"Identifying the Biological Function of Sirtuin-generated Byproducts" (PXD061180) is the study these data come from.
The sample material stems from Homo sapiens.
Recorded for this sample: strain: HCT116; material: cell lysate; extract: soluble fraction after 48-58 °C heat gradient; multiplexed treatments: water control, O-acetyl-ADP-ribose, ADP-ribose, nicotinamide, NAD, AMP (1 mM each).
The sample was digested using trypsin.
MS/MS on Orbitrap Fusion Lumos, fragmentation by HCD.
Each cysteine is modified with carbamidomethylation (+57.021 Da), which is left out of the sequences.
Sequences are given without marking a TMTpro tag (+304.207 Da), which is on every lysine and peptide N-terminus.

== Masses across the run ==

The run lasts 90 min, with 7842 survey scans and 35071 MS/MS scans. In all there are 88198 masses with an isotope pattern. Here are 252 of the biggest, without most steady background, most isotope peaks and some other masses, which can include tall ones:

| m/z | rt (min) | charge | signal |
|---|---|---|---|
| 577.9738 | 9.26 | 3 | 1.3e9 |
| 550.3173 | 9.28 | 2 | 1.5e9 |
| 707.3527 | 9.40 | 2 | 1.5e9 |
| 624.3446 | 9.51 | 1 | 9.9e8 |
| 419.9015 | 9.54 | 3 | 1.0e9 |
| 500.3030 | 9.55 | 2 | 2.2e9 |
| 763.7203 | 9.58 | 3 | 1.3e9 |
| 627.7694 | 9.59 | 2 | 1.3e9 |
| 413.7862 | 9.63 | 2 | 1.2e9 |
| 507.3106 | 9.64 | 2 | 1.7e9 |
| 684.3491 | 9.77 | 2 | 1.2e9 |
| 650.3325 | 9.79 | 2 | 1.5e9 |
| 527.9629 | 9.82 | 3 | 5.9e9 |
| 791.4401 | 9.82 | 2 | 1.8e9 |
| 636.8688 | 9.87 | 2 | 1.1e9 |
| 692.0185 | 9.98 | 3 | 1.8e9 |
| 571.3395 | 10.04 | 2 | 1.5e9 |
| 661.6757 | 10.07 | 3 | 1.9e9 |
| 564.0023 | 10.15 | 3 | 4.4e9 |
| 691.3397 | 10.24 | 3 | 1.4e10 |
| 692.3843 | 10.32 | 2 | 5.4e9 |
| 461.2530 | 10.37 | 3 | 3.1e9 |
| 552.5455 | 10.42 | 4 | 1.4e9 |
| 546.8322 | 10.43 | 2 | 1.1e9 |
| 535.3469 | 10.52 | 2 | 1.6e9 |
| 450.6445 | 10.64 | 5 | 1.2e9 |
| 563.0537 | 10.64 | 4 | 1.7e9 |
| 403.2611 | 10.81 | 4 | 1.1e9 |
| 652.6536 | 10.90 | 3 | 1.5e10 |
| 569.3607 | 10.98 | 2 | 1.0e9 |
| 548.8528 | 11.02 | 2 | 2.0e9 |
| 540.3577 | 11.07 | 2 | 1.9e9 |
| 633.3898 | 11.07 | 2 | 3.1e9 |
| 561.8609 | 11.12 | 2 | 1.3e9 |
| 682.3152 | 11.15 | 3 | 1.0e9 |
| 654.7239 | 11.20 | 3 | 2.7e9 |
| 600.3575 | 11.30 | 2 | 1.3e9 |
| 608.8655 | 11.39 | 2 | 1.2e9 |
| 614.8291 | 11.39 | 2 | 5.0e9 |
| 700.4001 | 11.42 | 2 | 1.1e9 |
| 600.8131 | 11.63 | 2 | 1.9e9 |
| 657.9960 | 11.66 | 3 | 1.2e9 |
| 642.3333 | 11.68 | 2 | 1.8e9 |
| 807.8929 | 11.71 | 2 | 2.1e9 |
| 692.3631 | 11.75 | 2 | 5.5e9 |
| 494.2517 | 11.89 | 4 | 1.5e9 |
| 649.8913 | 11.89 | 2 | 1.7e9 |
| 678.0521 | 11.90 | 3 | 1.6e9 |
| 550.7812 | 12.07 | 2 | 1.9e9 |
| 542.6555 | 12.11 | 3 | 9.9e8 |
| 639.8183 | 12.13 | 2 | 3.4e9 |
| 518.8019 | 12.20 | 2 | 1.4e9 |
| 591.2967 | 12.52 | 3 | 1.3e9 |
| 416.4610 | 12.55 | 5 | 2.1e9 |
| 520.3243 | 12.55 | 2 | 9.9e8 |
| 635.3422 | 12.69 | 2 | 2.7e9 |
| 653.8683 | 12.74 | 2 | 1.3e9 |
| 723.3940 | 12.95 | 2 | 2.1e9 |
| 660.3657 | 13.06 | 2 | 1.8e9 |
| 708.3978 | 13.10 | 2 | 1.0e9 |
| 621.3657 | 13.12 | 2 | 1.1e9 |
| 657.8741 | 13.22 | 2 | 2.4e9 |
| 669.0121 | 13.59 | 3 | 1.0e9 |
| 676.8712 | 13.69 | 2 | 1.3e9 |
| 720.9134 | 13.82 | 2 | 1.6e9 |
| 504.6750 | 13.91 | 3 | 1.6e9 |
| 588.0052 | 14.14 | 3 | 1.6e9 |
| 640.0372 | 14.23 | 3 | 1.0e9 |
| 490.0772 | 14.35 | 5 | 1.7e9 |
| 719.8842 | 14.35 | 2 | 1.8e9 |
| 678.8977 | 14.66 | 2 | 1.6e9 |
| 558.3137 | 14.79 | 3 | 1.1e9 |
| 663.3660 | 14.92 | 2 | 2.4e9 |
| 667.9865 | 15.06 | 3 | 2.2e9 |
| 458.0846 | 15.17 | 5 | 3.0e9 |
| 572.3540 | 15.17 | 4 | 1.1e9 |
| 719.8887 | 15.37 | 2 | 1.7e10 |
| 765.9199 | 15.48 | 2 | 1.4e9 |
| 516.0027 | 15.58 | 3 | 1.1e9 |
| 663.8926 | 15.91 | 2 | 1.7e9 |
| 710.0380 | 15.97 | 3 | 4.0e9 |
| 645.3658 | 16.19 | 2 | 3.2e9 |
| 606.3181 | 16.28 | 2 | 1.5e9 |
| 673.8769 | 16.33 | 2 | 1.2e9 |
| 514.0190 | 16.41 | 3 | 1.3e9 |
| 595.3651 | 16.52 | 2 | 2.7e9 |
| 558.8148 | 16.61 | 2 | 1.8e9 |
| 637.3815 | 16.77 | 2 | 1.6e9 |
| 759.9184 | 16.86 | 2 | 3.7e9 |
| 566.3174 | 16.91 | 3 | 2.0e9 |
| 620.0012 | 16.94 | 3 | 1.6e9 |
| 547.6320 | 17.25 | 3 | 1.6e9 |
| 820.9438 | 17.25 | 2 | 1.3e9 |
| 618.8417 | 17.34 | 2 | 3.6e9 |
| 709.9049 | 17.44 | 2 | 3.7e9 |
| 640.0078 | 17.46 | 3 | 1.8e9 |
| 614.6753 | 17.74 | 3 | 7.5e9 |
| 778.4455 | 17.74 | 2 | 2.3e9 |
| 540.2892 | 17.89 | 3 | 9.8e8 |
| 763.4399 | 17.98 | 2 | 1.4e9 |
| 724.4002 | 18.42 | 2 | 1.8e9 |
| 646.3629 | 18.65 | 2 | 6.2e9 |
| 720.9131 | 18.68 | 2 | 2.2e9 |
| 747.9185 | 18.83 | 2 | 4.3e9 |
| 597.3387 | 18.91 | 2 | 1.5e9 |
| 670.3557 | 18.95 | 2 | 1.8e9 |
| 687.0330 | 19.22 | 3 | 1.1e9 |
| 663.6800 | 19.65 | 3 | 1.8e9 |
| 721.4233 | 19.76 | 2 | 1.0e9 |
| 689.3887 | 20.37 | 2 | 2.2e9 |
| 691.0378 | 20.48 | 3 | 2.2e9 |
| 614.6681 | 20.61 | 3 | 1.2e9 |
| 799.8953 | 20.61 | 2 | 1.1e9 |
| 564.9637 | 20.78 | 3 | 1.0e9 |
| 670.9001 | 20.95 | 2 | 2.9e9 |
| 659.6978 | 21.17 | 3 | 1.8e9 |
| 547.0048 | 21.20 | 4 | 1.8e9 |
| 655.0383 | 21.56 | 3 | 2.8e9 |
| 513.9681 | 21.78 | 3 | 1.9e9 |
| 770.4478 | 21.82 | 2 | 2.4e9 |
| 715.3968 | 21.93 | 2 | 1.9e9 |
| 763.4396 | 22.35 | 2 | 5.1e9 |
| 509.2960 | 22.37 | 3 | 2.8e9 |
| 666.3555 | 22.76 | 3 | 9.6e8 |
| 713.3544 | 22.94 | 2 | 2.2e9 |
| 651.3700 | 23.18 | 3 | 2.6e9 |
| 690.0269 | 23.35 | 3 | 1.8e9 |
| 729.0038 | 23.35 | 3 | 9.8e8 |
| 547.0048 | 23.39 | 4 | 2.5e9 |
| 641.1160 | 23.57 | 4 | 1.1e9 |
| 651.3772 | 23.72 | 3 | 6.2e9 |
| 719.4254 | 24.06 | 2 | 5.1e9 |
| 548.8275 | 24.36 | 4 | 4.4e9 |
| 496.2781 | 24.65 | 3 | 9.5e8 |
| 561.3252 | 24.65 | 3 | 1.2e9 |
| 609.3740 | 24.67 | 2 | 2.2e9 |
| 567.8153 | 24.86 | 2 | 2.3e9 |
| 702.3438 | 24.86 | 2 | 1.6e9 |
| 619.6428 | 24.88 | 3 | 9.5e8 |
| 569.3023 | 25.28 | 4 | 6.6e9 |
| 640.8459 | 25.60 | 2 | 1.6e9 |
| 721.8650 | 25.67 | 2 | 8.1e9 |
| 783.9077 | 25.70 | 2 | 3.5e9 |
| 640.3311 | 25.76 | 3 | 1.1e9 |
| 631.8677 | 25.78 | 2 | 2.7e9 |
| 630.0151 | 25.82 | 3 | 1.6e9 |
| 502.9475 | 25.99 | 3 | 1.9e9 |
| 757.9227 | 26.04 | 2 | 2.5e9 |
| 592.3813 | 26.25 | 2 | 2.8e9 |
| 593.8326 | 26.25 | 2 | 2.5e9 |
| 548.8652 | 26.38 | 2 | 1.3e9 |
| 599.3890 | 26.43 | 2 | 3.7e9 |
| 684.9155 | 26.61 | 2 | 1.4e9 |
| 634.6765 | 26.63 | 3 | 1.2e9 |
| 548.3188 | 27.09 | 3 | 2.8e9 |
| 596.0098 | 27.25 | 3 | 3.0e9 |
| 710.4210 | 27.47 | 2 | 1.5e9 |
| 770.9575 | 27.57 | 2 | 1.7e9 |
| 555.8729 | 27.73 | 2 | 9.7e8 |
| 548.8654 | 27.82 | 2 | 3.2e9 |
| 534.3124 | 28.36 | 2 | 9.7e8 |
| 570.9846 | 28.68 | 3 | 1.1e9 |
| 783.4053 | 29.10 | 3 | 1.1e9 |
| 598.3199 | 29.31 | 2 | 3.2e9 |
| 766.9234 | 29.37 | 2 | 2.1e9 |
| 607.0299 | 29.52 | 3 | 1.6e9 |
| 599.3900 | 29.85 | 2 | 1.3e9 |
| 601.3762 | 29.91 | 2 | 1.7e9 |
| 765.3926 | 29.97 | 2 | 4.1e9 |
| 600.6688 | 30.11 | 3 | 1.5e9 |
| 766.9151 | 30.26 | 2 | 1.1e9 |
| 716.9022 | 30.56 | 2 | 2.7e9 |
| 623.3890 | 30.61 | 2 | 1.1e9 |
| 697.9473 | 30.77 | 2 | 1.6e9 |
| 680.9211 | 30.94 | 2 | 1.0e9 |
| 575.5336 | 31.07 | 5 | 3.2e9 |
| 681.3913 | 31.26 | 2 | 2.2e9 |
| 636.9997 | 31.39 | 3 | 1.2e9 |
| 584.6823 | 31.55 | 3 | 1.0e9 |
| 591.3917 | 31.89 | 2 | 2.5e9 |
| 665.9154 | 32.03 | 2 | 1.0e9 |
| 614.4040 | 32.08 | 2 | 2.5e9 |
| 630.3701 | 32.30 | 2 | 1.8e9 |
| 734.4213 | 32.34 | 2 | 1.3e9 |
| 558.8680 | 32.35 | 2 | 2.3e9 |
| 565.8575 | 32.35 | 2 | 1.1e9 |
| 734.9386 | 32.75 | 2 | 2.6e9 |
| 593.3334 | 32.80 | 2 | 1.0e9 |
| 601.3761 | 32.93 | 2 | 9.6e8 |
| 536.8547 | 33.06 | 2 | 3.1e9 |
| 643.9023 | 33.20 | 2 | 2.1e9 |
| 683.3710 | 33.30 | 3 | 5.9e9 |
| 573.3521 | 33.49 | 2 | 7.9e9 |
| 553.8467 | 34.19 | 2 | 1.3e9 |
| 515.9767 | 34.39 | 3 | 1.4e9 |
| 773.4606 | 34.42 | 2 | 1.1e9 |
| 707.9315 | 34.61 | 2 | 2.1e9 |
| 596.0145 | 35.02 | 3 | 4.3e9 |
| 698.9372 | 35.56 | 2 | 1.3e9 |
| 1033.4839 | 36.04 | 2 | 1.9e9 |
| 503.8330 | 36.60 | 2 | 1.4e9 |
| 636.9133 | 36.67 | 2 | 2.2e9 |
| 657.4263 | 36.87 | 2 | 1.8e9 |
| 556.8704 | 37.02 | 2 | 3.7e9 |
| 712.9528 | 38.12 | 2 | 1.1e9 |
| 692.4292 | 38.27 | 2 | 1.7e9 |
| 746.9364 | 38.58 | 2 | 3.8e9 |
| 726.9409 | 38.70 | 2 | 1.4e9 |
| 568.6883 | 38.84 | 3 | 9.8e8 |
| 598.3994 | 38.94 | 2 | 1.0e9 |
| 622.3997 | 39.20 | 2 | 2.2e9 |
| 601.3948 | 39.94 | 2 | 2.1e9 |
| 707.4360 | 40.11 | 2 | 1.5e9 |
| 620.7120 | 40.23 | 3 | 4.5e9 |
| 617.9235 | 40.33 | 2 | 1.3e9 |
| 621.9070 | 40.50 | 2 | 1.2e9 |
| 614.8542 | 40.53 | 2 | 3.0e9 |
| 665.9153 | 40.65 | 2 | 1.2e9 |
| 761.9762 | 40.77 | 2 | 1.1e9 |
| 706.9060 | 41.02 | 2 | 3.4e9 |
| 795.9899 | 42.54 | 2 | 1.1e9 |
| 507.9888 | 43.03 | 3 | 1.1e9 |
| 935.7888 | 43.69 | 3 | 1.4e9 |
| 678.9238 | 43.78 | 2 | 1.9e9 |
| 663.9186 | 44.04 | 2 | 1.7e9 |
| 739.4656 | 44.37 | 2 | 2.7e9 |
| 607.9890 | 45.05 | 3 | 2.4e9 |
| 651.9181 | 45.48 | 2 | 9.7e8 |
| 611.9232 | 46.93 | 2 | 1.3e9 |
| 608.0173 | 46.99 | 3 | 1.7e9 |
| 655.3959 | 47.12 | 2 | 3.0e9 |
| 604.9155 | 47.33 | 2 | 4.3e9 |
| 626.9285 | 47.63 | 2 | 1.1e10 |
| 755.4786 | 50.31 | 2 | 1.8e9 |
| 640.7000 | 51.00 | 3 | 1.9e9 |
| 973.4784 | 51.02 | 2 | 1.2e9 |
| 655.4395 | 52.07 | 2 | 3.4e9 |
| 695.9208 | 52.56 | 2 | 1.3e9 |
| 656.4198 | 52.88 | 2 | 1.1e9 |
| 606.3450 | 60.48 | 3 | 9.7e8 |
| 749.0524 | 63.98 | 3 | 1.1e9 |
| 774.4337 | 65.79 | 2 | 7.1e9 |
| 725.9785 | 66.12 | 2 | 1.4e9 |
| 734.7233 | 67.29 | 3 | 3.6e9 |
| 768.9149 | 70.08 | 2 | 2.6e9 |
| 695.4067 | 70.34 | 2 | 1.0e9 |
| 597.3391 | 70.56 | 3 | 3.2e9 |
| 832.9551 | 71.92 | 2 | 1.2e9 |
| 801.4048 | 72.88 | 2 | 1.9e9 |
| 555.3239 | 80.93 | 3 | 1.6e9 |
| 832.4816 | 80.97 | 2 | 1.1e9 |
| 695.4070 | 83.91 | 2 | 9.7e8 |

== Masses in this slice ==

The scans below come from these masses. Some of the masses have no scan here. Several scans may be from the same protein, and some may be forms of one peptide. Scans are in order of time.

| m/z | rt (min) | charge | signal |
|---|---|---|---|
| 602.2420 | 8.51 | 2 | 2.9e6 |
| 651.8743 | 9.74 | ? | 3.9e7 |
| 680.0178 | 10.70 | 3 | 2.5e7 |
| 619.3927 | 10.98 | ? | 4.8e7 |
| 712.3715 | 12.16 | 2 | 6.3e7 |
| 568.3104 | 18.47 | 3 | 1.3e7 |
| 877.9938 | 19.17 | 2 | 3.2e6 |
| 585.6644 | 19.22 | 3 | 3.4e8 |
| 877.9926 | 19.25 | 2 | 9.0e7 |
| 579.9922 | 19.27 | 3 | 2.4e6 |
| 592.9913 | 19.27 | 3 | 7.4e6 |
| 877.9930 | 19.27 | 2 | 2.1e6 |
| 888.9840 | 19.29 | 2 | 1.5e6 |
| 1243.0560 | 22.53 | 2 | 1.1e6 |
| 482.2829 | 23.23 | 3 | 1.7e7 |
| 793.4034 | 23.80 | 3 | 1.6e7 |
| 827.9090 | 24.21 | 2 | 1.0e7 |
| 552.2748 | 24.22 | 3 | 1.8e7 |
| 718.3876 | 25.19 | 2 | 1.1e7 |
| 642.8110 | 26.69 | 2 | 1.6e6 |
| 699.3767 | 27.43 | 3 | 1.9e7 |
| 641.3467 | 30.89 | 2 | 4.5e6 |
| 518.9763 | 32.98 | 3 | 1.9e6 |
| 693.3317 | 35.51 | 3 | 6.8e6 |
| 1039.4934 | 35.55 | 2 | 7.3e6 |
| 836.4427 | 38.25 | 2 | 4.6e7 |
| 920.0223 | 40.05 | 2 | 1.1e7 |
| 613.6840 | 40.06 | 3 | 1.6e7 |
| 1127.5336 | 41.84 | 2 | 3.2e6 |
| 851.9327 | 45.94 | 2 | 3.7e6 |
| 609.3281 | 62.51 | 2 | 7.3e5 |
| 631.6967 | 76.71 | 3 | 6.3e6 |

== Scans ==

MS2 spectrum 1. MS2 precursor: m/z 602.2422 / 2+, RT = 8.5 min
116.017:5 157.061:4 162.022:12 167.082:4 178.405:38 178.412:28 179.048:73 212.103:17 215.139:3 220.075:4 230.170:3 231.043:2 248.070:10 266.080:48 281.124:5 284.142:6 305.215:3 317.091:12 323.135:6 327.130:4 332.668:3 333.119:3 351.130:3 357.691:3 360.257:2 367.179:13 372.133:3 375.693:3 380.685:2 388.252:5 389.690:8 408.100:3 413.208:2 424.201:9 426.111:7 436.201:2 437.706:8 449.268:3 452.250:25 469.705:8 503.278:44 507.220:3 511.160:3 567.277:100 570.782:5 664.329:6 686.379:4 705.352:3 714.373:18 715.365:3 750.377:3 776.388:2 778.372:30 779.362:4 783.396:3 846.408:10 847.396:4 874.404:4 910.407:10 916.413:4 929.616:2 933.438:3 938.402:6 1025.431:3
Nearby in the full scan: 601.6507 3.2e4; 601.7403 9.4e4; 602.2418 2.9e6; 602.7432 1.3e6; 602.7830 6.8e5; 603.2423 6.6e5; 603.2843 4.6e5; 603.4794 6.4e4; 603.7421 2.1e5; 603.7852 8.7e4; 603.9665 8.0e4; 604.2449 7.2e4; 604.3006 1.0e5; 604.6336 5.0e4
Fragment ions:
567.28	b2+
179.05	y1+
266.08	y2+
503.28	b2-CH4SO+
778.37	b4+
452.25	b1+
714.37	b4-CH4SO+
212.10	int(PN)
248.07	y2-H2O+
910.41	a5+
426.11	y3+
938.40	b5+
664.33	b3+
327.13	int(DPN)
874.40	b5-CH4SO+
372.13	int(PNC)
408.10	y3-H2O+
305.22	whole tag
750.38	a4+
1025.43	b6+
Candidate: M(+15.99)DPNCSC (very strong)

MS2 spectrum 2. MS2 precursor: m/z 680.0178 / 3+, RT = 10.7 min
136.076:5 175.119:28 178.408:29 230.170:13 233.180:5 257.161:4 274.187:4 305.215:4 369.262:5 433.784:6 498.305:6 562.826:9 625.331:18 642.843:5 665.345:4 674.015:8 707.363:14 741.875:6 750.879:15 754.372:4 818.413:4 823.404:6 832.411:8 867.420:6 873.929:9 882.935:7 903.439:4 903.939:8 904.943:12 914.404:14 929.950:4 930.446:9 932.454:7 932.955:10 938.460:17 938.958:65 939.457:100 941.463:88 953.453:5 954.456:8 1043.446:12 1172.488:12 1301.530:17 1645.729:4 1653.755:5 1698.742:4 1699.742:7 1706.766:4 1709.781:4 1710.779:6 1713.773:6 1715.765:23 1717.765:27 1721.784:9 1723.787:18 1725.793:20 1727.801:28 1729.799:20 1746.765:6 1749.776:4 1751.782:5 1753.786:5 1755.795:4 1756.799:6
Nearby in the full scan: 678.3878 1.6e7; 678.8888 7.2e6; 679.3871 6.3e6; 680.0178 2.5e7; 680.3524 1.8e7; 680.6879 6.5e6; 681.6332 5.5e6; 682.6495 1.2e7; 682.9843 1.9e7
Fragment ions:
175.12	y1+
625.33	y5+
1301.53	y10+
750.88	b7++
914.40	y7+
707.36	b6++
1172.49	y9+
1043.45	y8+
562.83	b4++
873.93	b9-H2O++
674.02	p-H2O+++
832.41	b8++
882.94	b9++
741.88	b7-H2O++
823.40	b8-H2O++
498.31	b3++
433.78	b2++
369.26	b1++
642.84	b5++
136.08	Y immonium
305.22	whole tag
754.37	y6+
257.16	y2-NH3+
274.19	y2+
Candidate: KEEECESYTVR (very strong)

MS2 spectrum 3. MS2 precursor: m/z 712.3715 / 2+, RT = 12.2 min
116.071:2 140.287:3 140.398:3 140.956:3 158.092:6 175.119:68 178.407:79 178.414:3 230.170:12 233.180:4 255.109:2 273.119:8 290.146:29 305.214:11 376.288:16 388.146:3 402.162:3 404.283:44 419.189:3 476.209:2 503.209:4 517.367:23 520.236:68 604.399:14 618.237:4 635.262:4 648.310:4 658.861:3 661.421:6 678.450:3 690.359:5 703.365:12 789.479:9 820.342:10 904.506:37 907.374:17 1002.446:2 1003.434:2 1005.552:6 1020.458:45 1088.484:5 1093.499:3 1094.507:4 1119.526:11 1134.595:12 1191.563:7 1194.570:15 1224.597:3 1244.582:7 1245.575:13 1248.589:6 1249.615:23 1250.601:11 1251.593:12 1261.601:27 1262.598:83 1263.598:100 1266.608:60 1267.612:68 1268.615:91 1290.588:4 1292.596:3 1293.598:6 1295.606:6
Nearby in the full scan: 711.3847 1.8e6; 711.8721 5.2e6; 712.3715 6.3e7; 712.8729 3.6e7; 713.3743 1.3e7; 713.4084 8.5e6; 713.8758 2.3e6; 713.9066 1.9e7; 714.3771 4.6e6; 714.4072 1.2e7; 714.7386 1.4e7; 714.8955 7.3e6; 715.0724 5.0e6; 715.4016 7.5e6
Fragment ions:
175.12	y1+
520.24	y4+
1020.46	y9+
404.28	b1+
904.51	b6+
290.15	y2+
517.37	b2+
1249.62	b9+
907.37	y8+
376.29	a1+
604.40	b3+
1134.60	b8+
703.37	p-H2O++
305.21	whole tag
820.34	y7+
789.48	b5+
273.12	y2-NH3+
1005.55	b7+
661.42	b4+
158.09	y1-NH3+
635.26	y5+
503.21	y4-NH3+
618.24	y5-NH3+
402.16	y3-NH3+
419.19	y3+
388.15	int(SGQD)
1003.43	y9-NH3+
1002.45	y9-H2O+
Candidate: VLSGQDTEDR (very strong)

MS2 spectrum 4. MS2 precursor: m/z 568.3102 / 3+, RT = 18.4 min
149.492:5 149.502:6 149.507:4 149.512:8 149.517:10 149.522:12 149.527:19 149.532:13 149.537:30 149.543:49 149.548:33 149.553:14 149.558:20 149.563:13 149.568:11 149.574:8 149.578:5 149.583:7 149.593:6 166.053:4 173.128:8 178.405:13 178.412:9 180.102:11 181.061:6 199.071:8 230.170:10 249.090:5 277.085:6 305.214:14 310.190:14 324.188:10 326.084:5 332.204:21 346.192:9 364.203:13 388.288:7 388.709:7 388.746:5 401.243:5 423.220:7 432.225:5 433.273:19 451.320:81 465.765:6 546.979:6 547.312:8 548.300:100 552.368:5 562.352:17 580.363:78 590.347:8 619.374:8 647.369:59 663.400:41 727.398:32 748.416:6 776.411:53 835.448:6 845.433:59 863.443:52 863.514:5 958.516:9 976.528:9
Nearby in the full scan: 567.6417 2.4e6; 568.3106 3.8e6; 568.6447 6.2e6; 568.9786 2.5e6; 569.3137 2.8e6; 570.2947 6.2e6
Fragment ions:
548.30	b2+
451.32	y1+
580.36	y2+
845.43	b5-H2O+
647.37	b3+
776.41	b4+
863.44	b5+
663.40	y3-CH4SO+
727.40	y3+
332.20	y3-CH4SO++
433.27	b1+
562.35	y2-H2O+
305.21	whole tag
364.20	y3++
958.52	b6-H2O+
976.53	b6+
547.31	p-CH4SO+++ 13C
619.37	a3+
277.09	int(M(+15.99)E)
546.98	p-CH4SO+++
835.45	a5+
748.42	a4+
863.51	y5-CH4SO+
249.09	int(M(+15.99)E-CO)
Candidate: QDVESLM(+15.99)EK (very strong)

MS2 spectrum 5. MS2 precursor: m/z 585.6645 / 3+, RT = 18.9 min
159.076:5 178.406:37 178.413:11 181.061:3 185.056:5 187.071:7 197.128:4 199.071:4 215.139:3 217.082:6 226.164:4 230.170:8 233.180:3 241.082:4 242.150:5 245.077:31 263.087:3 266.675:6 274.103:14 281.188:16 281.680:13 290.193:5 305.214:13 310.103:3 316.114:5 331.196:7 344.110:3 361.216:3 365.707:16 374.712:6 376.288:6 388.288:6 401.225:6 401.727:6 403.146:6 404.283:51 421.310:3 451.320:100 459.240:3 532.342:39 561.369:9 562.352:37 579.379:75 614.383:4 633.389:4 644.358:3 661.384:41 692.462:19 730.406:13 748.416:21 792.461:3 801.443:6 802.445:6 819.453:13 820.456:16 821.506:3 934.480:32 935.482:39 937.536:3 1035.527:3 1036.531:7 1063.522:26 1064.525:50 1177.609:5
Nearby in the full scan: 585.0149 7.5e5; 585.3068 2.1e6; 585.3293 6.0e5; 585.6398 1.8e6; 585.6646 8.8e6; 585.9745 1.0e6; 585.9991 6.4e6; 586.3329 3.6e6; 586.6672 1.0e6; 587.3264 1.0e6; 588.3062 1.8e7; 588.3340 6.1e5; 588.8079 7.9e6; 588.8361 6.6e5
Fragment ions:
451.32	y1+
579.38	y2+
404.28	b1+
661.38	b3+
532.34	b2+
562.35	y2-NH3+
934.48	b6+
245.08	int(DE)
1063.52	b7+
748.42	b4+
692.46	y3+
274.10	int(SAD)
819.45	b5+
281.68	y2-NH3++
305.21	whole tag
730.41	b4-H2O+
561.37	y2-H2O+
187.07	int(AD)
376.29	a1+
217.08	int(ES)
403.15	int(ESAD)
801.44	b5-H2O+
159.08	int(SA)
290.19	y2++
316.11	int(ADE)
242.15	int(LQ)
199.07	int(ES-H2O)
226.16	y1++
633.39	a3+
821.51	y4+
1035.53	a7+
644.36	b3-NH3+
Candidate: VQESADELQK (very strong)

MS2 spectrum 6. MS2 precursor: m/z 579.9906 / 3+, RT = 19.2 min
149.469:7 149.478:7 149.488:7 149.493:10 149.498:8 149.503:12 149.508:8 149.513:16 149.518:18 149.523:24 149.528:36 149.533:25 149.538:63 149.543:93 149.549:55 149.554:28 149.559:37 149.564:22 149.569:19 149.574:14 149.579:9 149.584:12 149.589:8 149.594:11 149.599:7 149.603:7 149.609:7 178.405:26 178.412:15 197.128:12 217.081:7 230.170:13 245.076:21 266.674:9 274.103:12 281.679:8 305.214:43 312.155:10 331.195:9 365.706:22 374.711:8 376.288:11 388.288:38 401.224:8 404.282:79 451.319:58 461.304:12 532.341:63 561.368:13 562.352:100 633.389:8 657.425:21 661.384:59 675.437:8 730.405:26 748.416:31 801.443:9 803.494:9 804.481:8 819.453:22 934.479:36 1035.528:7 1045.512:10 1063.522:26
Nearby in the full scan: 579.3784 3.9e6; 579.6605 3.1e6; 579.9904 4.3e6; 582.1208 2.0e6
Compared with scan 5, the neutral mass is about 17.02 Da lighter. The peaks in common include scan 5's b1+, b2+, b3+, b4+, b5+, b6+, b7+ and y1+. Shifted by that mass, divided by the ion's charge: scan 5's y2+ to 562.35, y2++ to 281.68, y3+ to 675.44, y4+ to 804.48.
Fragment ions:
562.35	y2+
404.28	b1+
532.34	b2+
661.38	b3+
451.32	y1+
305.21	whole tag
934.48	b6+
748.42	b4+
1063.52	b7+
730.41	b4-H2O+
819.45	b5+
657.43	y3-H2O+
274.10	int(SAD)
376.29	a1+
1045.51	b7-H2O+
801.44	b5-H2O+
633.39	a3+
675.44	y3+
804.48	y4+
281.68	y2++
1035.53	a7+
Candidate: VQESADELQ(-17.03)K (moderate)

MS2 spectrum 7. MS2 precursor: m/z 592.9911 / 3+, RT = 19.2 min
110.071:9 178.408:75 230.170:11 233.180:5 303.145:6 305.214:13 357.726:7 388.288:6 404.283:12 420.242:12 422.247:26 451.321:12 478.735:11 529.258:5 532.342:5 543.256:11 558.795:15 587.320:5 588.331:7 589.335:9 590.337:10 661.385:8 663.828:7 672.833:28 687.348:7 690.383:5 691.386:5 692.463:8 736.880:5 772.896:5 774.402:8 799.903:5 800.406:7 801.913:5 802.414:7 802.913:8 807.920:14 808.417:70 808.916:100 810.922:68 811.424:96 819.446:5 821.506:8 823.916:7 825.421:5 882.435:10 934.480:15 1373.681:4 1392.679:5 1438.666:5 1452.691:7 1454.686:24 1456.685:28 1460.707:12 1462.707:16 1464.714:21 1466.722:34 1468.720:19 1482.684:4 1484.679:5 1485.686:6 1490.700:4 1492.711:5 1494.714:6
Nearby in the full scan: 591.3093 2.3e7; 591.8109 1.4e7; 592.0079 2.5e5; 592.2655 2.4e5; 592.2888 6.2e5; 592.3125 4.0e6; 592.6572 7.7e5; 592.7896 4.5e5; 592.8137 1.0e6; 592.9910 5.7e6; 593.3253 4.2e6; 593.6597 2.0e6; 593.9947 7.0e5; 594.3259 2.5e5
Fragment ions:
558.80	y7++
305.21	whole tag
451.32	y1+
404.28	b1+
661.39	b3+
821.51	y4+
692.46	y3+
687.35	y9++
587.32	p-NH3+++
532.34	b2+
819.45	b5+
1373.68	y9+
Candidate: VQESADELQK with a sodium ion in place of a proton (+21.982 Da) (unlocalised) (weak)

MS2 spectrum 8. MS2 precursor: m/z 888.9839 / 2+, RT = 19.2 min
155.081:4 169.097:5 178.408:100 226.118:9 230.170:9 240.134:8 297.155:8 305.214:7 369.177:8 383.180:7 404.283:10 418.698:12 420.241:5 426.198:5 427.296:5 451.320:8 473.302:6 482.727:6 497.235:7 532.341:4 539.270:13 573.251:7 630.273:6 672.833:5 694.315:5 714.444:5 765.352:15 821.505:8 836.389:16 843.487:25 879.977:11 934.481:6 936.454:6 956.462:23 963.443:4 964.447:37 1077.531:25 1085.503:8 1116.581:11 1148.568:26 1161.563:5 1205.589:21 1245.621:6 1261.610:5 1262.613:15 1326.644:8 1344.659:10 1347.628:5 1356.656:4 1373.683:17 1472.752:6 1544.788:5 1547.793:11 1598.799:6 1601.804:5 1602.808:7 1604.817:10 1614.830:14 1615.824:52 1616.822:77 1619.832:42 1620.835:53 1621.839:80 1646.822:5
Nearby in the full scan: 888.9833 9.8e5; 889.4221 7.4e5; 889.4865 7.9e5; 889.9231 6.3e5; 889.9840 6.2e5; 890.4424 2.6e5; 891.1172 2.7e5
Fragment ions:
956.46	b6+
1373.68	y9+
879.98	p-H2O++
1116.58	y7+
404.28	b1+
821.51	y4+
451.32	y1+
1326.64	b9+
1085.50	b7+
305.21	whole tag
1245.62	y8+
532.34	b2+
1356.66	y9-NH3+
Candidate: VQESADELQK with a sodium ion in place of a proton (+21.982 Da); the site is not settled (weak)

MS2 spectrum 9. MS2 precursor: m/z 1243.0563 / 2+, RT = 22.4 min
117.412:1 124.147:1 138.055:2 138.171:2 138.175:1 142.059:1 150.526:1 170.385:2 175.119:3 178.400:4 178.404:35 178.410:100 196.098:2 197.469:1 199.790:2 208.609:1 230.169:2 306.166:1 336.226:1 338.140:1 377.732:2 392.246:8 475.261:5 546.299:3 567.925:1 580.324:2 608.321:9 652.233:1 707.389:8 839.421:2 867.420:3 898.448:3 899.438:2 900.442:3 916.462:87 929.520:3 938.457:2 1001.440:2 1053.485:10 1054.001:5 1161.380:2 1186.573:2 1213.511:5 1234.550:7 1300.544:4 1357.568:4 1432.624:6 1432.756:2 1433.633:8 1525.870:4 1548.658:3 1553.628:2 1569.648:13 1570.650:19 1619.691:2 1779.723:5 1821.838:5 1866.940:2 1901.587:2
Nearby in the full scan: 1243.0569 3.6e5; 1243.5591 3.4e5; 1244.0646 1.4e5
Fragment ions:
916.46	y8+
1570.65	b12+ 13C
1569.65	b12+
1053.49	b7+
608.32	b3+
1433.63	y13+ 13C
707.39	b4+
392.25	b1+
1234.55	p-NH3++
1432.62	y13+
1213.51	b8+
475.26	y4+
1357.57	b10+
1300.54	b9+
898.45	y8-H2O+
546.30	y5+
175.12	y1+
867.42	b5+
580.32	a3+
938.46	b6+
899.44	y8-NH3+
839.42	a5+
Candidate: SSEVCADCSGPDPSWASVNR (very strong)

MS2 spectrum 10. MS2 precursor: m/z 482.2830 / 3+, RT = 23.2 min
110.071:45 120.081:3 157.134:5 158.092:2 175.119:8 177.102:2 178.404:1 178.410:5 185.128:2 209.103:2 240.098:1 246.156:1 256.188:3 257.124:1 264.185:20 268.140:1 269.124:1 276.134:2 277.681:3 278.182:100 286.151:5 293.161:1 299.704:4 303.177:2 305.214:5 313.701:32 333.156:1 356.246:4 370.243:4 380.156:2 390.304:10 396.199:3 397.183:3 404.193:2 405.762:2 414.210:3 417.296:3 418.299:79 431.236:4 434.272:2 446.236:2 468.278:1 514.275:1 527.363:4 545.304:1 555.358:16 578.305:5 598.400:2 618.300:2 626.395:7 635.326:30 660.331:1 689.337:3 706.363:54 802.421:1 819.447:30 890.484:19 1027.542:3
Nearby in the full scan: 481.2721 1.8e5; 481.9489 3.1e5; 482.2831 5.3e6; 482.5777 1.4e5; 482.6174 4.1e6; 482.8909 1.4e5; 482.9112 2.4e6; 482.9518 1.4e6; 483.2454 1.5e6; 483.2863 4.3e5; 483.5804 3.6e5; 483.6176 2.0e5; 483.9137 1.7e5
Fragment ions:
278.18	b2++
418.30	b1+
706.36	y6+
110.07	H immonium
313.70	b3++
635.33	y5+
819.45	y7+
890.48	y8+
555.36	b2+
390.30	a1+
175.12	y1+
626.40	b3+
305.21	whole tag
286.15	y2-NH3+
578.31	y4+
157.13	int(AL-CO)
370.24	b4++
431.24	y3+
527.36	a2+
120.08	F immonium
689.34	y6-NH3+
1027.54	y9+
414.21	y3-NH3+
158.09	y1-NH3+
276.13	int(FQ)
209.10	int(HA)
303.18	y2+
404.19	int(FQQ)
434.27	b6++
618.30	y5-NH3+
185.13	int(AL)
405.76	b5++
598.40	a3+
802.42	y7-NH3+
514.28	y9++
333.16	int(GFQ)
257.12	int(QQ)
Candidate: LHALAGFQQR (very strong)

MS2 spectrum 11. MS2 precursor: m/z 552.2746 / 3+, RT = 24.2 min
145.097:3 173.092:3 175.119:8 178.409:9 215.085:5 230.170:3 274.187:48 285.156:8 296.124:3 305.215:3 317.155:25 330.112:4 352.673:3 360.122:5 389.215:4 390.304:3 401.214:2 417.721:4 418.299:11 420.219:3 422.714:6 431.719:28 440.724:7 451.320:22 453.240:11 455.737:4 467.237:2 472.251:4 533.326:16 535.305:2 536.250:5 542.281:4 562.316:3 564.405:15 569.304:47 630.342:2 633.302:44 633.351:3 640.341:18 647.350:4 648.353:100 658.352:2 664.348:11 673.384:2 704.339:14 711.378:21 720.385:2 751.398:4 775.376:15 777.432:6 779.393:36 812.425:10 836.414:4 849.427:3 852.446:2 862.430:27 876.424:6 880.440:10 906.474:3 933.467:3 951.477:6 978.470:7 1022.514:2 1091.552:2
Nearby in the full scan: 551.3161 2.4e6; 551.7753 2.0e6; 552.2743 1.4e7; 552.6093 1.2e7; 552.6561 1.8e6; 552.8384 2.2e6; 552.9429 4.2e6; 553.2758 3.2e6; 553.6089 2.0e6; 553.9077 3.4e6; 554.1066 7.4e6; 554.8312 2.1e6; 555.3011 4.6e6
Fragment ions:
648.35	b3+
274.19	y2+
569.30	y5-CH4SO+
633.30	y5+
779.39	b4+
862.43	b5-H2O+
317.16	y5++
711.38	y7-CH4SO+
640.34	y6-CH4SO+
533.33	b2+
775.38	y7+
704.34	y6+
418.30	b1+
812.43	y8-CH4SO+
880.44	b5+
175.12	y1+
285.16	y5-CH4SO++
876.42	y8+
951.48	b6+
536.25	y4+
360.12	int(PM(+15.99)D)
389.22	y3+
751.40	a4+
472.25	y4-CH4SO+
173.09	int(TA)
305.22	whole tag
145.10	int(TA-CO)
352.67	y6++
933.47	b6-H2O+
390.30	a1+
1022.51	b7+
852.45	a5+
630.34	b3-H2O+
Candidate: IDDMTAAPM(+15.99)DVR (very strong)

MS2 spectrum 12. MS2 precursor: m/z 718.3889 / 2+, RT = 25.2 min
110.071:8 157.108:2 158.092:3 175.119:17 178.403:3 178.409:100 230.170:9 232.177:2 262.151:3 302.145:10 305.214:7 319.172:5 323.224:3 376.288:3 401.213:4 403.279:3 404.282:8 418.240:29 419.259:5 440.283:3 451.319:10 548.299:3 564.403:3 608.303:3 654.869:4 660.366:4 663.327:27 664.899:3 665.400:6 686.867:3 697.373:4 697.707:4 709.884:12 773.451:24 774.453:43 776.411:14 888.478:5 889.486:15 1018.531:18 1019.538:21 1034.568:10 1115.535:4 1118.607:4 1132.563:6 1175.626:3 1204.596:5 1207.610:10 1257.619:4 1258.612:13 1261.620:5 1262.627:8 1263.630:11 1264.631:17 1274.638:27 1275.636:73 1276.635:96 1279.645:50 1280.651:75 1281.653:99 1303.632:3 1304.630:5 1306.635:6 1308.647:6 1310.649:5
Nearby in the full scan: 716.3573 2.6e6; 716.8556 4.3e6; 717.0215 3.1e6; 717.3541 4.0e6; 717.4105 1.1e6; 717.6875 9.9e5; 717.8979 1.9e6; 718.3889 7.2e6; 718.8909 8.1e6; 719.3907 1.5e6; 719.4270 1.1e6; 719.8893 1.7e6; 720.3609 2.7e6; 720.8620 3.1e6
Fragment ions:
418.24	y4+
663.33	b3+
773.45	y7+
1019.54	b6+ 13C
1018.53	b6+
175.12	y1+
889.49	b5+
776.41	b4+
302.15	y3-NH3+
305.21	whole tag
419.26	b1+
888.48	y8+
319.17	y3+
401.21	y4-NH3+
660.37	y6+
548.30	b2+
158.09	y1-NH3+
262.15	y2+
157.11	y1-H2O+
Candidate: NEDLLEVGSR (very strong)

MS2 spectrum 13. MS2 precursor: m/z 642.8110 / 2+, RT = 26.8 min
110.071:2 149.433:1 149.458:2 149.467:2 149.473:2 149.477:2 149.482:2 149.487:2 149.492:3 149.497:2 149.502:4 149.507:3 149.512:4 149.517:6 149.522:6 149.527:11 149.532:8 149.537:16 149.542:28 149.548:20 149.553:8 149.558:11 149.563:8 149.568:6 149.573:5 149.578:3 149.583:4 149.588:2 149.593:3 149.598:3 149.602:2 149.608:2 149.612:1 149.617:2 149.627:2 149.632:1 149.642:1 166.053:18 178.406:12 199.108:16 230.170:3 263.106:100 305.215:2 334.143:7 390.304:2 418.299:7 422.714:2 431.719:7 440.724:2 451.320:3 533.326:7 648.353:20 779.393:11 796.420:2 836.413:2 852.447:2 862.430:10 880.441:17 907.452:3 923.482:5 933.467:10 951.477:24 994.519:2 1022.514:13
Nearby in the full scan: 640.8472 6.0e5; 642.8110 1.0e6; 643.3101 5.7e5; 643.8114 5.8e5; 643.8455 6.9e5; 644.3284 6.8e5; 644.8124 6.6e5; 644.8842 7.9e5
Compared with scan 11, the neutral mass is about 370.19 Da lighter. Recurring here: scan 11's b1+, b2+, b3+, b4+, b5+, b6+ and b7+. Moved by the same mass: that scan's y4+ to 166.05 (y1+ here), y5+ to 263.11 (y2+ here), y6+ to 334.14 (y3+ here).
Fragment ions:
263.11	y2+
951.48	b6+
648.35	b3+
166.05	y1+
880.44	b5+
199.11	y2-CH4SO+
1022.51	b7+
779.39	b4+
933.47	b6-H2O+
862.43	b5-H2O+
418.30	b1+
533.33	b2+
334.14	y3+
923.48	a6+
994.52	a7+
305.22	whole tag
390.30	a1+
852.45	a5+
Candidate: IDDMTAAPM(+15.99) (very strong)

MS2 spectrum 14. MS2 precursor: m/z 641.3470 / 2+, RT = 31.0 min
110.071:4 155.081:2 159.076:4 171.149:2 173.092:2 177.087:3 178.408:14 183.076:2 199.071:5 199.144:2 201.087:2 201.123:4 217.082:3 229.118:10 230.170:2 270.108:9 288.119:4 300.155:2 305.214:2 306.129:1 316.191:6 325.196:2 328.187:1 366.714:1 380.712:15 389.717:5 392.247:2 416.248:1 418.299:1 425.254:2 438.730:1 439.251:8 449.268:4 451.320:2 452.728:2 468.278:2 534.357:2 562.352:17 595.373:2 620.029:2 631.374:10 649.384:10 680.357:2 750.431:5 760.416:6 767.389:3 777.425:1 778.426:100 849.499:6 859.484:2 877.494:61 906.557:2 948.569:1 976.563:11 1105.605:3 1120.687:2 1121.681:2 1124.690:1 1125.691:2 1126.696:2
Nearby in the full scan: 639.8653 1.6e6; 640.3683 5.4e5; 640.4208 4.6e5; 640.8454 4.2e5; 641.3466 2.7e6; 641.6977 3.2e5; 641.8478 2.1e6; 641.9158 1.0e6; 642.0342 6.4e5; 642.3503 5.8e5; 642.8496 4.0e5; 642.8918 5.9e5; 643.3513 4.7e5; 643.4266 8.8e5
Fragment ions:
778.43	b5+
877.49	b6+
562.35	b3+
976.56	b7+
649.38	b4+
229.12	int(EV)
631.37	b4-H2O+
760.42	b5-H2O+
849.50	a6+
199.07	int(SE-H2O)
750.43	a5+
201.12	int(LS)
449.27	b2+
159.08	y2-H2O+
288.12	y3-H2O+
1105.61	b8+
217.08	int(SE)
177.09	y2+
859.48	b6-H2O+
534.36	a3+
183.08	int(EA-H2O)
305.21	whole tag
392.25	b1+
201.09	int(EA)
300.16	int(VEA)
171.15	int(VV-CO)
199.14	int(VV)
173.09	int(EA-CO)
948.57	a7+
328.19	int(EVV)
306.13	y3+
Candidate: SGLSEVVEAS (very strong)

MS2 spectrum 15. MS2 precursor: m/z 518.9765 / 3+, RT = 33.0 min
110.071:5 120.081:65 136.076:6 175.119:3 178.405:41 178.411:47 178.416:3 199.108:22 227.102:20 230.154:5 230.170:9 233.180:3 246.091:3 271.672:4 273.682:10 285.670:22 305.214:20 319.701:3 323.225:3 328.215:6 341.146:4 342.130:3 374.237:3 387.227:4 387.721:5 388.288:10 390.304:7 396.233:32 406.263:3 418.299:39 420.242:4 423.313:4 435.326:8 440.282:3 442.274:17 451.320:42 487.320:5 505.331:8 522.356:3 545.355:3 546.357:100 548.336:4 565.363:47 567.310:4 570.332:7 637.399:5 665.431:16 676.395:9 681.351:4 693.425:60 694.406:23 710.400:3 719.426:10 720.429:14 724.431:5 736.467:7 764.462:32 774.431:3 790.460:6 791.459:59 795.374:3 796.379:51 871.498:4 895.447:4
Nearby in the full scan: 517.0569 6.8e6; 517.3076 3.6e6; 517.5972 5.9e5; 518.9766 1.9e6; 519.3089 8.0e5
Fragment ions:
546.36	b2+
120.08	F immonium
693.43	b3+
791.46	y4+
565.36	y2+
451.32	y1+
418.30	b1+
396.23	y4++
764.46	b4+
694.41	y3+
199.11	int(PE-CO)
227.10	int(PE)
305.21	whole tag
665.43	a3+
676.40	b3-NH3+
736.47	a4+
390.30	a1+
387.72	y4-NH3++
387.23	y4-H2O++
341.15	int(PEN)
548.34	y2-NH3+
774.43	y4-NH3+
Candidate: LQFAPENK (very strong)

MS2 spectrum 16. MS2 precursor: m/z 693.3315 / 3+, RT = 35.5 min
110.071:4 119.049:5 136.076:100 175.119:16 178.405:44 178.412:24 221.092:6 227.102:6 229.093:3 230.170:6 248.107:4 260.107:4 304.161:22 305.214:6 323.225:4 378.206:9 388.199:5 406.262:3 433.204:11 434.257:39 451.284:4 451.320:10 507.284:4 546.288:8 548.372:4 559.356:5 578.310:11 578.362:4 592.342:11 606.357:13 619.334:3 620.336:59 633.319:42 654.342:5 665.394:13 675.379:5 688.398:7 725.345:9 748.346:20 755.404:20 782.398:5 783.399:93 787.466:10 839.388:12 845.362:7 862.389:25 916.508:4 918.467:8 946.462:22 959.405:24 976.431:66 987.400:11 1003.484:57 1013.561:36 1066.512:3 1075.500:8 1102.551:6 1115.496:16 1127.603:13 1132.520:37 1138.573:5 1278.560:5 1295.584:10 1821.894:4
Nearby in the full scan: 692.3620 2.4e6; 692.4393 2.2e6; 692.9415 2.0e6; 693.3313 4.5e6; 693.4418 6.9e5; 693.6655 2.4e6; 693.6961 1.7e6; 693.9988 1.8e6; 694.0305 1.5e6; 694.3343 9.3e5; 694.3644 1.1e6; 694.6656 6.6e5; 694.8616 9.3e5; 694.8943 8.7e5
Fragment ions:
136.08	Y immonium
783.40	b3+
976.43	y8+
620.34	b2+
1003.48	b5+
633.32	y5+
434.26	b1+
1132.52	y10+
862.39	y7+
959.41	y8-NH3+
304.16	y2+
946.46	b4+
748.35	y6+
755.40	a3+
175.12	y1+
1115.50	y10-NH3+
592.34	a2+
433.20	y3+
1295.58	y11+
546.29	y4+
1075.50	y9+
918.47	a4+
845.36	y7-NH3+
1102.55	b6+
305.21	whole tag
221.09	int(YG)
1278.56	y11-NH3+
406.26	a1+
229.09	int(NN)
Candidate: EWYYGVNNDSLEER (very strong)

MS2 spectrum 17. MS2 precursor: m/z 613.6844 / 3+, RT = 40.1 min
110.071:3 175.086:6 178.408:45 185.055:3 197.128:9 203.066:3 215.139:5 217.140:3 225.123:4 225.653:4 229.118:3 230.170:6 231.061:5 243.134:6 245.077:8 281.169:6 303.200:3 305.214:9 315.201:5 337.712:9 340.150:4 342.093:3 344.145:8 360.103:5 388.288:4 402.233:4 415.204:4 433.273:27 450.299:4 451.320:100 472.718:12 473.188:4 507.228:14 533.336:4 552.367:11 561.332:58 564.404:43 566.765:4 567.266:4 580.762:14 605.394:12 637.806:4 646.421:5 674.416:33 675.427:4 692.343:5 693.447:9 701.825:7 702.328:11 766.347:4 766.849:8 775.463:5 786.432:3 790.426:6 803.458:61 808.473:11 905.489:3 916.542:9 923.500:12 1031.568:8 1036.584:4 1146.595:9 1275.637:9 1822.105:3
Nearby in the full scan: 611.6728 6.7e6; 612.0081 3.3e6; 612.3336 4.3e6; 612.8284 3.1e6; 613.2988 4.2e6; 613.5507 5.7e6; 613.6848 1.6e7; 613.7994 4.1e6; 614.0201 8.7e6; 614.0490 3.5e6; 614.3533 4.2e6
Fragment ions:
451.32	y1+
803.46	b4+
561.33	b2+
564.40	y2+
674.42	b3+
433.27	b1+
923.50	y5+
808.47	y4+
305.21	whole tag
1275.64	b8+
916.54	b5+
1146.60	b7+
693.45	y3+
344.15	int(LDD)
245.08	int(DE)
1031.57	b6+
243.13	int(LE)
231.06	int(DD)
646.42	a3+
775.46	a4+
360.10	int(DDE)
215.14	int(LE-CO)
225.12	int(LE-H2O)
1036.58	y6+
533.34	a2+
473.19	int(ELDD)
229.12	int(LD)
786.43	b4-NH3+
905.49	y5-H2O+
342.09	int(DDE-H2O)
203.07	int(DD-CO)
Candidate: QQLELDDELK (very strong)

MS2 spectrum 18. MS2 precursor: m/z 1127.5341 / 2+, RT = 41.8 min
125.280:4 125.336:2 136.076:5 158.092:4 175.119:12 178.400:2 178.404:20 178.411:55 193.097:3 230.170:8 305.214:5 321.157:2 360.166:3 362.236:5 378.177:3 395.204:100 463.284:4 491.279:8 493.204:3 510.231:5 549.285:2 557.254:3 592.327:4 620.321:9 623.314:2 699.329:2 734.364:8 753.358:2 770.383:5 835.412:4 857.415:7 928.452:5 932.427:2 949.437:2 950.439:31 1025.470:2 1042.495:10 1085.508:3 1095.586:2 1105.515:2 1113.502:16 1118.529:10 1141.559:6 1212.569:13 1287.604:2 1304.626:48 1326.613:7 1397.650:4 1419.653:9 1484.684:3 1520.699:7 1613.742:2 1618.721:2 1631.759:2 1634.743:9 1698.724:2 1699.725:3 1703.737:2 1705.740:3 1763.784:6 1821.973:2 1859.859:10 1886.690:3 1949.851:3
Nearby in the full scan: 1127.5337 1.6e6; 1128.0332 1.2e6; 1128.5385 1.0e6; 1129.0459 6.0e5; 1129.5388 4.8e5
Fragment ions:
395.20	y3+
1304.63	y11+
950.44	b6+
1113.50	b7+
1212.57	b8+
175.12	y1+
1118.53	p-H2O++
1859.86	b14+
1042.50	y9+
1419.65	y12+
620.32	b3+
1634.74	y14+
491.28	b2+
734.36	b4+
857.42	y7+
1326.61	b9+
1520.70	y13+
1141.56	y10+
1763.78	y15+
928.45	y8+
362.24	b1+
305.21	whole tag
510.23	y4+
770.38	y6+
136.08	Y immonium
835.41	b5+
1397.65	b10+
158.09	y1-NH3+
463.28	a2+
592.33	a3+
1085.51	a7+
493.20	y4-NH3+
1484.68	b11+
378.18	y3-NH3+
1025.47	y9-NH3+
1613.74	b12-H2O+
623.31	y5+
932.43	b6-H2O+
1287.60	y11-NH3+
321.16	y2-NH3+
753.36	y6-NH3+
1631.76	b12+
Candidate: GEENTDYVNASFIDGYR (very strong)

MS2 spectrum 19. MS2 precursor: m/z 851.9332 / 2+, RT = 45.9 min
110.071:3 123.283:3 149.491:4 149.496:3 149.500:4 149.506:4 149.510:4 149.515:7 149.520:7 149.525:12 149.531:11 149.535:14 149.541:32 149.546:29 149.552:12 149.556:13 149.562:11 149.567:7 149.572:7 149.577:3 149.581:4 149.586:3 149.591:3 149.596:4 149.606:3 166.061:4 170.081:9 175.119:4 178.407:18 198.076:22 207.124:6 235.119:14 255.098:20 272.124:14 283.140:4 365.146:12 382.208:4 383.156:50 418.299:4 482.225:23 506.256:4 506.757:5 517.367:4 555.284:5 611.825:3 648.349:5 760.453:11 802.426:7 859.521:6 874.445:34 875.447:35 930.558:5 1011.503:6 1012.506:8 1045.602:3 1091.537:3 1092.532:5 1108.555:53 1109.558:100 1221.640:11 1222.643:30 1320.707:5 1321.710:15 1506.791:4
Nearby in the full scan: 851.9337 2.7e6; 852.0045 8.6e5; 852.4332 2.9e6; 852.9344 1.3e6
Fragment ions: nothing assigned
Candidate: not identified

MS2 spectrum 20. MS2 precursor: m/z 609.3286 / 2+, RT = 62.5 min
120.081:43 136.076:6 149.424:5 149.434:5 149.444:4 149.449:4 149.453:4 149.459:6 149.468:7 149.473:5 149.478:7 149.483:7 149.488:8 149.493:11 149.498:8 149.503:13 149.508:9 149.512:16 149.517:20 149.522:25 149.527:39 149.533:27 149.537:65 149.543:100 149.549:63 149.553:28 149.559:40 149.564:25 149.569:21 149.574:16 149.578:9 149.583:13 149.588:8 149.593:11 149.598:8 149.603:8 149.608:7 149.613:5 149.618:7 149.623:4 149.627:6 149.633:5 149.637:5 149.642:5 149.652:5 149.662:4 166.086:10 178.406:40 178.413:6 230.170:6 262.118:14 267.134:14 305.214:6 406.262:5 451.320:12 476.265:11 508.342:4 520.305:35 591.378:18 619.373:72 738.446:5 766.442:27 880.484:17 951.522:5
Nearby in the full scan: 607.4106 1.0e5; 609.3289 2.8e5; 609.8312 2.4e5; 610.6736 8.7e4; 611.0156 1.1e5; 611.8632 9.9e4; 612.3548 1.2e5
Fragment ions:
619.37	b3+
120.08	F immonium
520.31	b2+
766.44	b4+
591.38	a3+
880.48	b5+
267.13	y2+
166.09	y1+
305.21	whole tag
951.52	b6+
406.26	b1+
738.45	a4+
Candidate: TNVFNATF (very strong)

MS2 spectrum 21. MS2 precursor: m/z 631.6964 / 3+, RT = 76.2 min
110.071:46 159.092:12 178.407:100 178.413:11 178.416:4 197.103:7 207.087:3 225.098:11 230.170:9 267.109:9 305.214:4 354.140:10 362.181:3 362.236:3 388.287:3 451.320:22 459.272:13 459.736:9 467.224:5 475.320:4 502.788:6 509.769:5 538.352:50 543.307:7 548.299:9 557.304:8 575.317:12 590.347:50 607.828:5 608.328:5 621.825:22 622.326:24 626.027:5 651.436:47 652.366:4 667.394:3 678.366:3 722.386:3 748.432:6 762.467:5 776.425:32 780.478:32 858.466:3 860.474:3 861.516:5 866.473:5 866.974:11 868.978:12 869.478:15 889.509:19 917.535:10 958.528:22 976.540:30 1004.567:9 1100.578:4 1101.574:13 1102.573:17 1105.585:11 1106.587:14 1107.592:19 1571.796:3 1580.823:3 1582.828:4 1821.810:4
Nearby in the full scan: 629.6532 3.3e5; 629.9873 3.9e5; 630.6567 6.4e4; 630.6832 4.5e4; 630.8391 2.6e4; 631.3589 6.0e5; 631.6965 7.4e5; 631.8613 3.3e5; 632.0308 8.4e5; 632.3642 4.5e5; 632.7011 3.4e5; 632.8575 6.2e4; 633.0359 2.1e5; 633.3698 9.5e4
Fragment ions:
538.35	y2+
590.35	b3+
651.44	y3+
110.07	H immonium
776.43	b4+
780.48	y4+
976.54	b6+
622.33	b8++ 13C
451.32	y1+
621.83	b8++
958.53	b6-H2O+
889.51	b5+
459.27	y5++
159.09	W immonium
225.10	int(SH)
354.14	int(SHE)
917.54	y5+
548.30	b7-H2O++
267.11	int(HE)
1004.57	y6+
557.30	b7++
197.10	int(SH-CO)
748.43	a4+
502.79	y6++
762.47	y4-H2O+
861.52	a5+
467.22	int(LSHE)
475.32	b2+
305.21	whole tag
652.37	y8++
678.37	b9++
207.09	int(SH-H2O)
362.24	b1+
Candidate: GLDWLSHELSK (very strong)

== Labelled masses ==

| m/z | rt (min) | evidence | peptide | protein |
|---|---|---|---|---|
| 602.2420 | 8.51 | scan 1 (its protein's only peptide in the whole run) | M(+15.99)DPNCSC | MT2A (or a close relative) (rests on one peptide) |
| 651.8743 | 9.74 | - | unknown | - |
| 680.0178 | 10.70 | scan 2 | KEEECESYTVR | PTPRA |
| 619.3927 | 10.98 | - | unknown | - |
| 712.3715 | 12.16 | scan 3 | VLSGQDTEDR | SFT2D2 |
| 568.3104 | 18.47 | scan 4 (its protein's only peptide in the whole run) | QDVESLM(+15.99)EK | CCDC91 (rests on one peptide) |
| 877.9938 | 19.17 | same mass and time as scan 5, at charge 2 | VQESADELQK | ARF5 |
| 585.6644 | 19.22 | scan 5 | VQESADELQK | ARF5 |
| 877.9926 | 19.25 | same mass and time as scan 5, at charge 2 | VQESADELQK | ARF5 |
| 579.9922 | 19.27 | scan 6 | VQESADELQ(-17.03)K (uncertain) | ARF5, if the peptide is right |
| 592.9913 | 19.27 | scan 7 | VQESADELQK, carrying a sodium ion in place of a proton (+21.982 Da) at an undetermined site (only a guess) | ARF5, if the peptide is right |
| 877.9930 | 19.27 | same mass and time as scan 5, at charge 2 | VQESADELQK | ARF5 |
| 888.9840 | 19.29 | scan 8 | VQESADELQK with a sodium ion in place of a proton (+21.982 Da); the site is not settled (only a guess) | ARF5, if the peptide is right |
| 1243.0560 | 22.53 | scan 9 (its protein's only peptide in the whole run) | SSEVCADCSGPDPSWASVNR | GIT2 (rests on one peptide) |
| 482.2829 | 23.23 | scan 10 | LHALAGFQQR | NSUN5 (or a close relative) |
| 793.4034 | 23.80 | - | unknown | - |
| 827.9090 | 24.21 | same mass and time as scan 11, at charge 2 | IDDMTAAPM(+15.99)DVR | RPA2 |
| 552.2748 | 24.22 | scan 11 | IDDMTAAPM(+15.99)DVR | RPA2 |
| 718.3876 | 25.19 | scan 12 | NEDLLEVGSR | NSUN5 |
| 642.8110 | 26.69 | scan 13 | IDDMTAAPM(+15.99) | RPA2 |
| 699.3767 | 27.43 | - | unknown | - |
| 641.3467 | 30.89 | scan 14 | SGLSEVVEAS | SFT2D2 |
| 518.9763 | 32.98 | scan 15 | LQFAPENK | DNAAF2 |
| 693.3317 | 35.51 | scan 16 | EWYYGVNNDSLEER | DNAAF2 |
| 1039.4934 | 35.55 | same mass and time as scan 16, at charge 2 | EWYYGVNNDSLEER | DNAAF2 |
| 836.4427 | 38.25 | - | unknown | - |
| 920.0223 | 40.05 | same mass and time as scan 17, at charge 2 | QQLELDDELK | BECN1 |
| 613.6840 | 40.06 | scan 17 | QQLELDDELK | BECN1 |
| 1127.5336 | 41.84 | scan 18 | GEENTDYVNASFIDGYR | PTPRA |
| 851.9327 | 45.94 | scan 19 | unknown | - |
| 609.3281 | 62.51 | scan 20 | TNVFNATF | BECN1 |
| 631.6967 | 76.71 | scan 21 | GLDWLSHELSK | ARF5 |

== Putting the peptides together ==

- Scans 2 and 18: 2 peptides of Receptor-type tyrosine-protein phosphatase alpha (PTPRA, P18433). These scans cover residues 582-598 and 664-674 of its 802 residues.
- Scans 3 and 14: 2 peptides of Vesicle transport protein SFT2B (SFT2D2, O95562). These scans cover residues 7-26 of its 160 residues.
- Scans 5 and 21: 2 peptides of ADP-ribosylation factor 5 (ARF5, P84085). These scans cover residues 100-109 and 169-179 of its 180 residues. Scans 6, 7 and 8 may belong here too.
- Scans 10 and 12: 2 peptides of 28S rRNA (cytosine-C(5))-methyltransferase (NSUN5, Q96P11). These scans cover residues 118-127 and 331-340 of its 429 residues. 1 of the peptides could also come from a close relative.
- Scans 11 and 13: 2 peptides of Replication protein A 32 kDa subunit (RPA2, P15927). These scans cover residues 94-105 of its 270 residues.
- Scans 15 and 16: 2 peptides of Protein kintoun (DNAAF2, Q9NVR5). These scans cover residues 572-579 and 610-623 of its 837 residues.
- Scans 17 and 20: 2 peptides of Beclin-1 (BECN1, Q14457). These scans cover residues 239-248 and 267-274 of its 450 residues.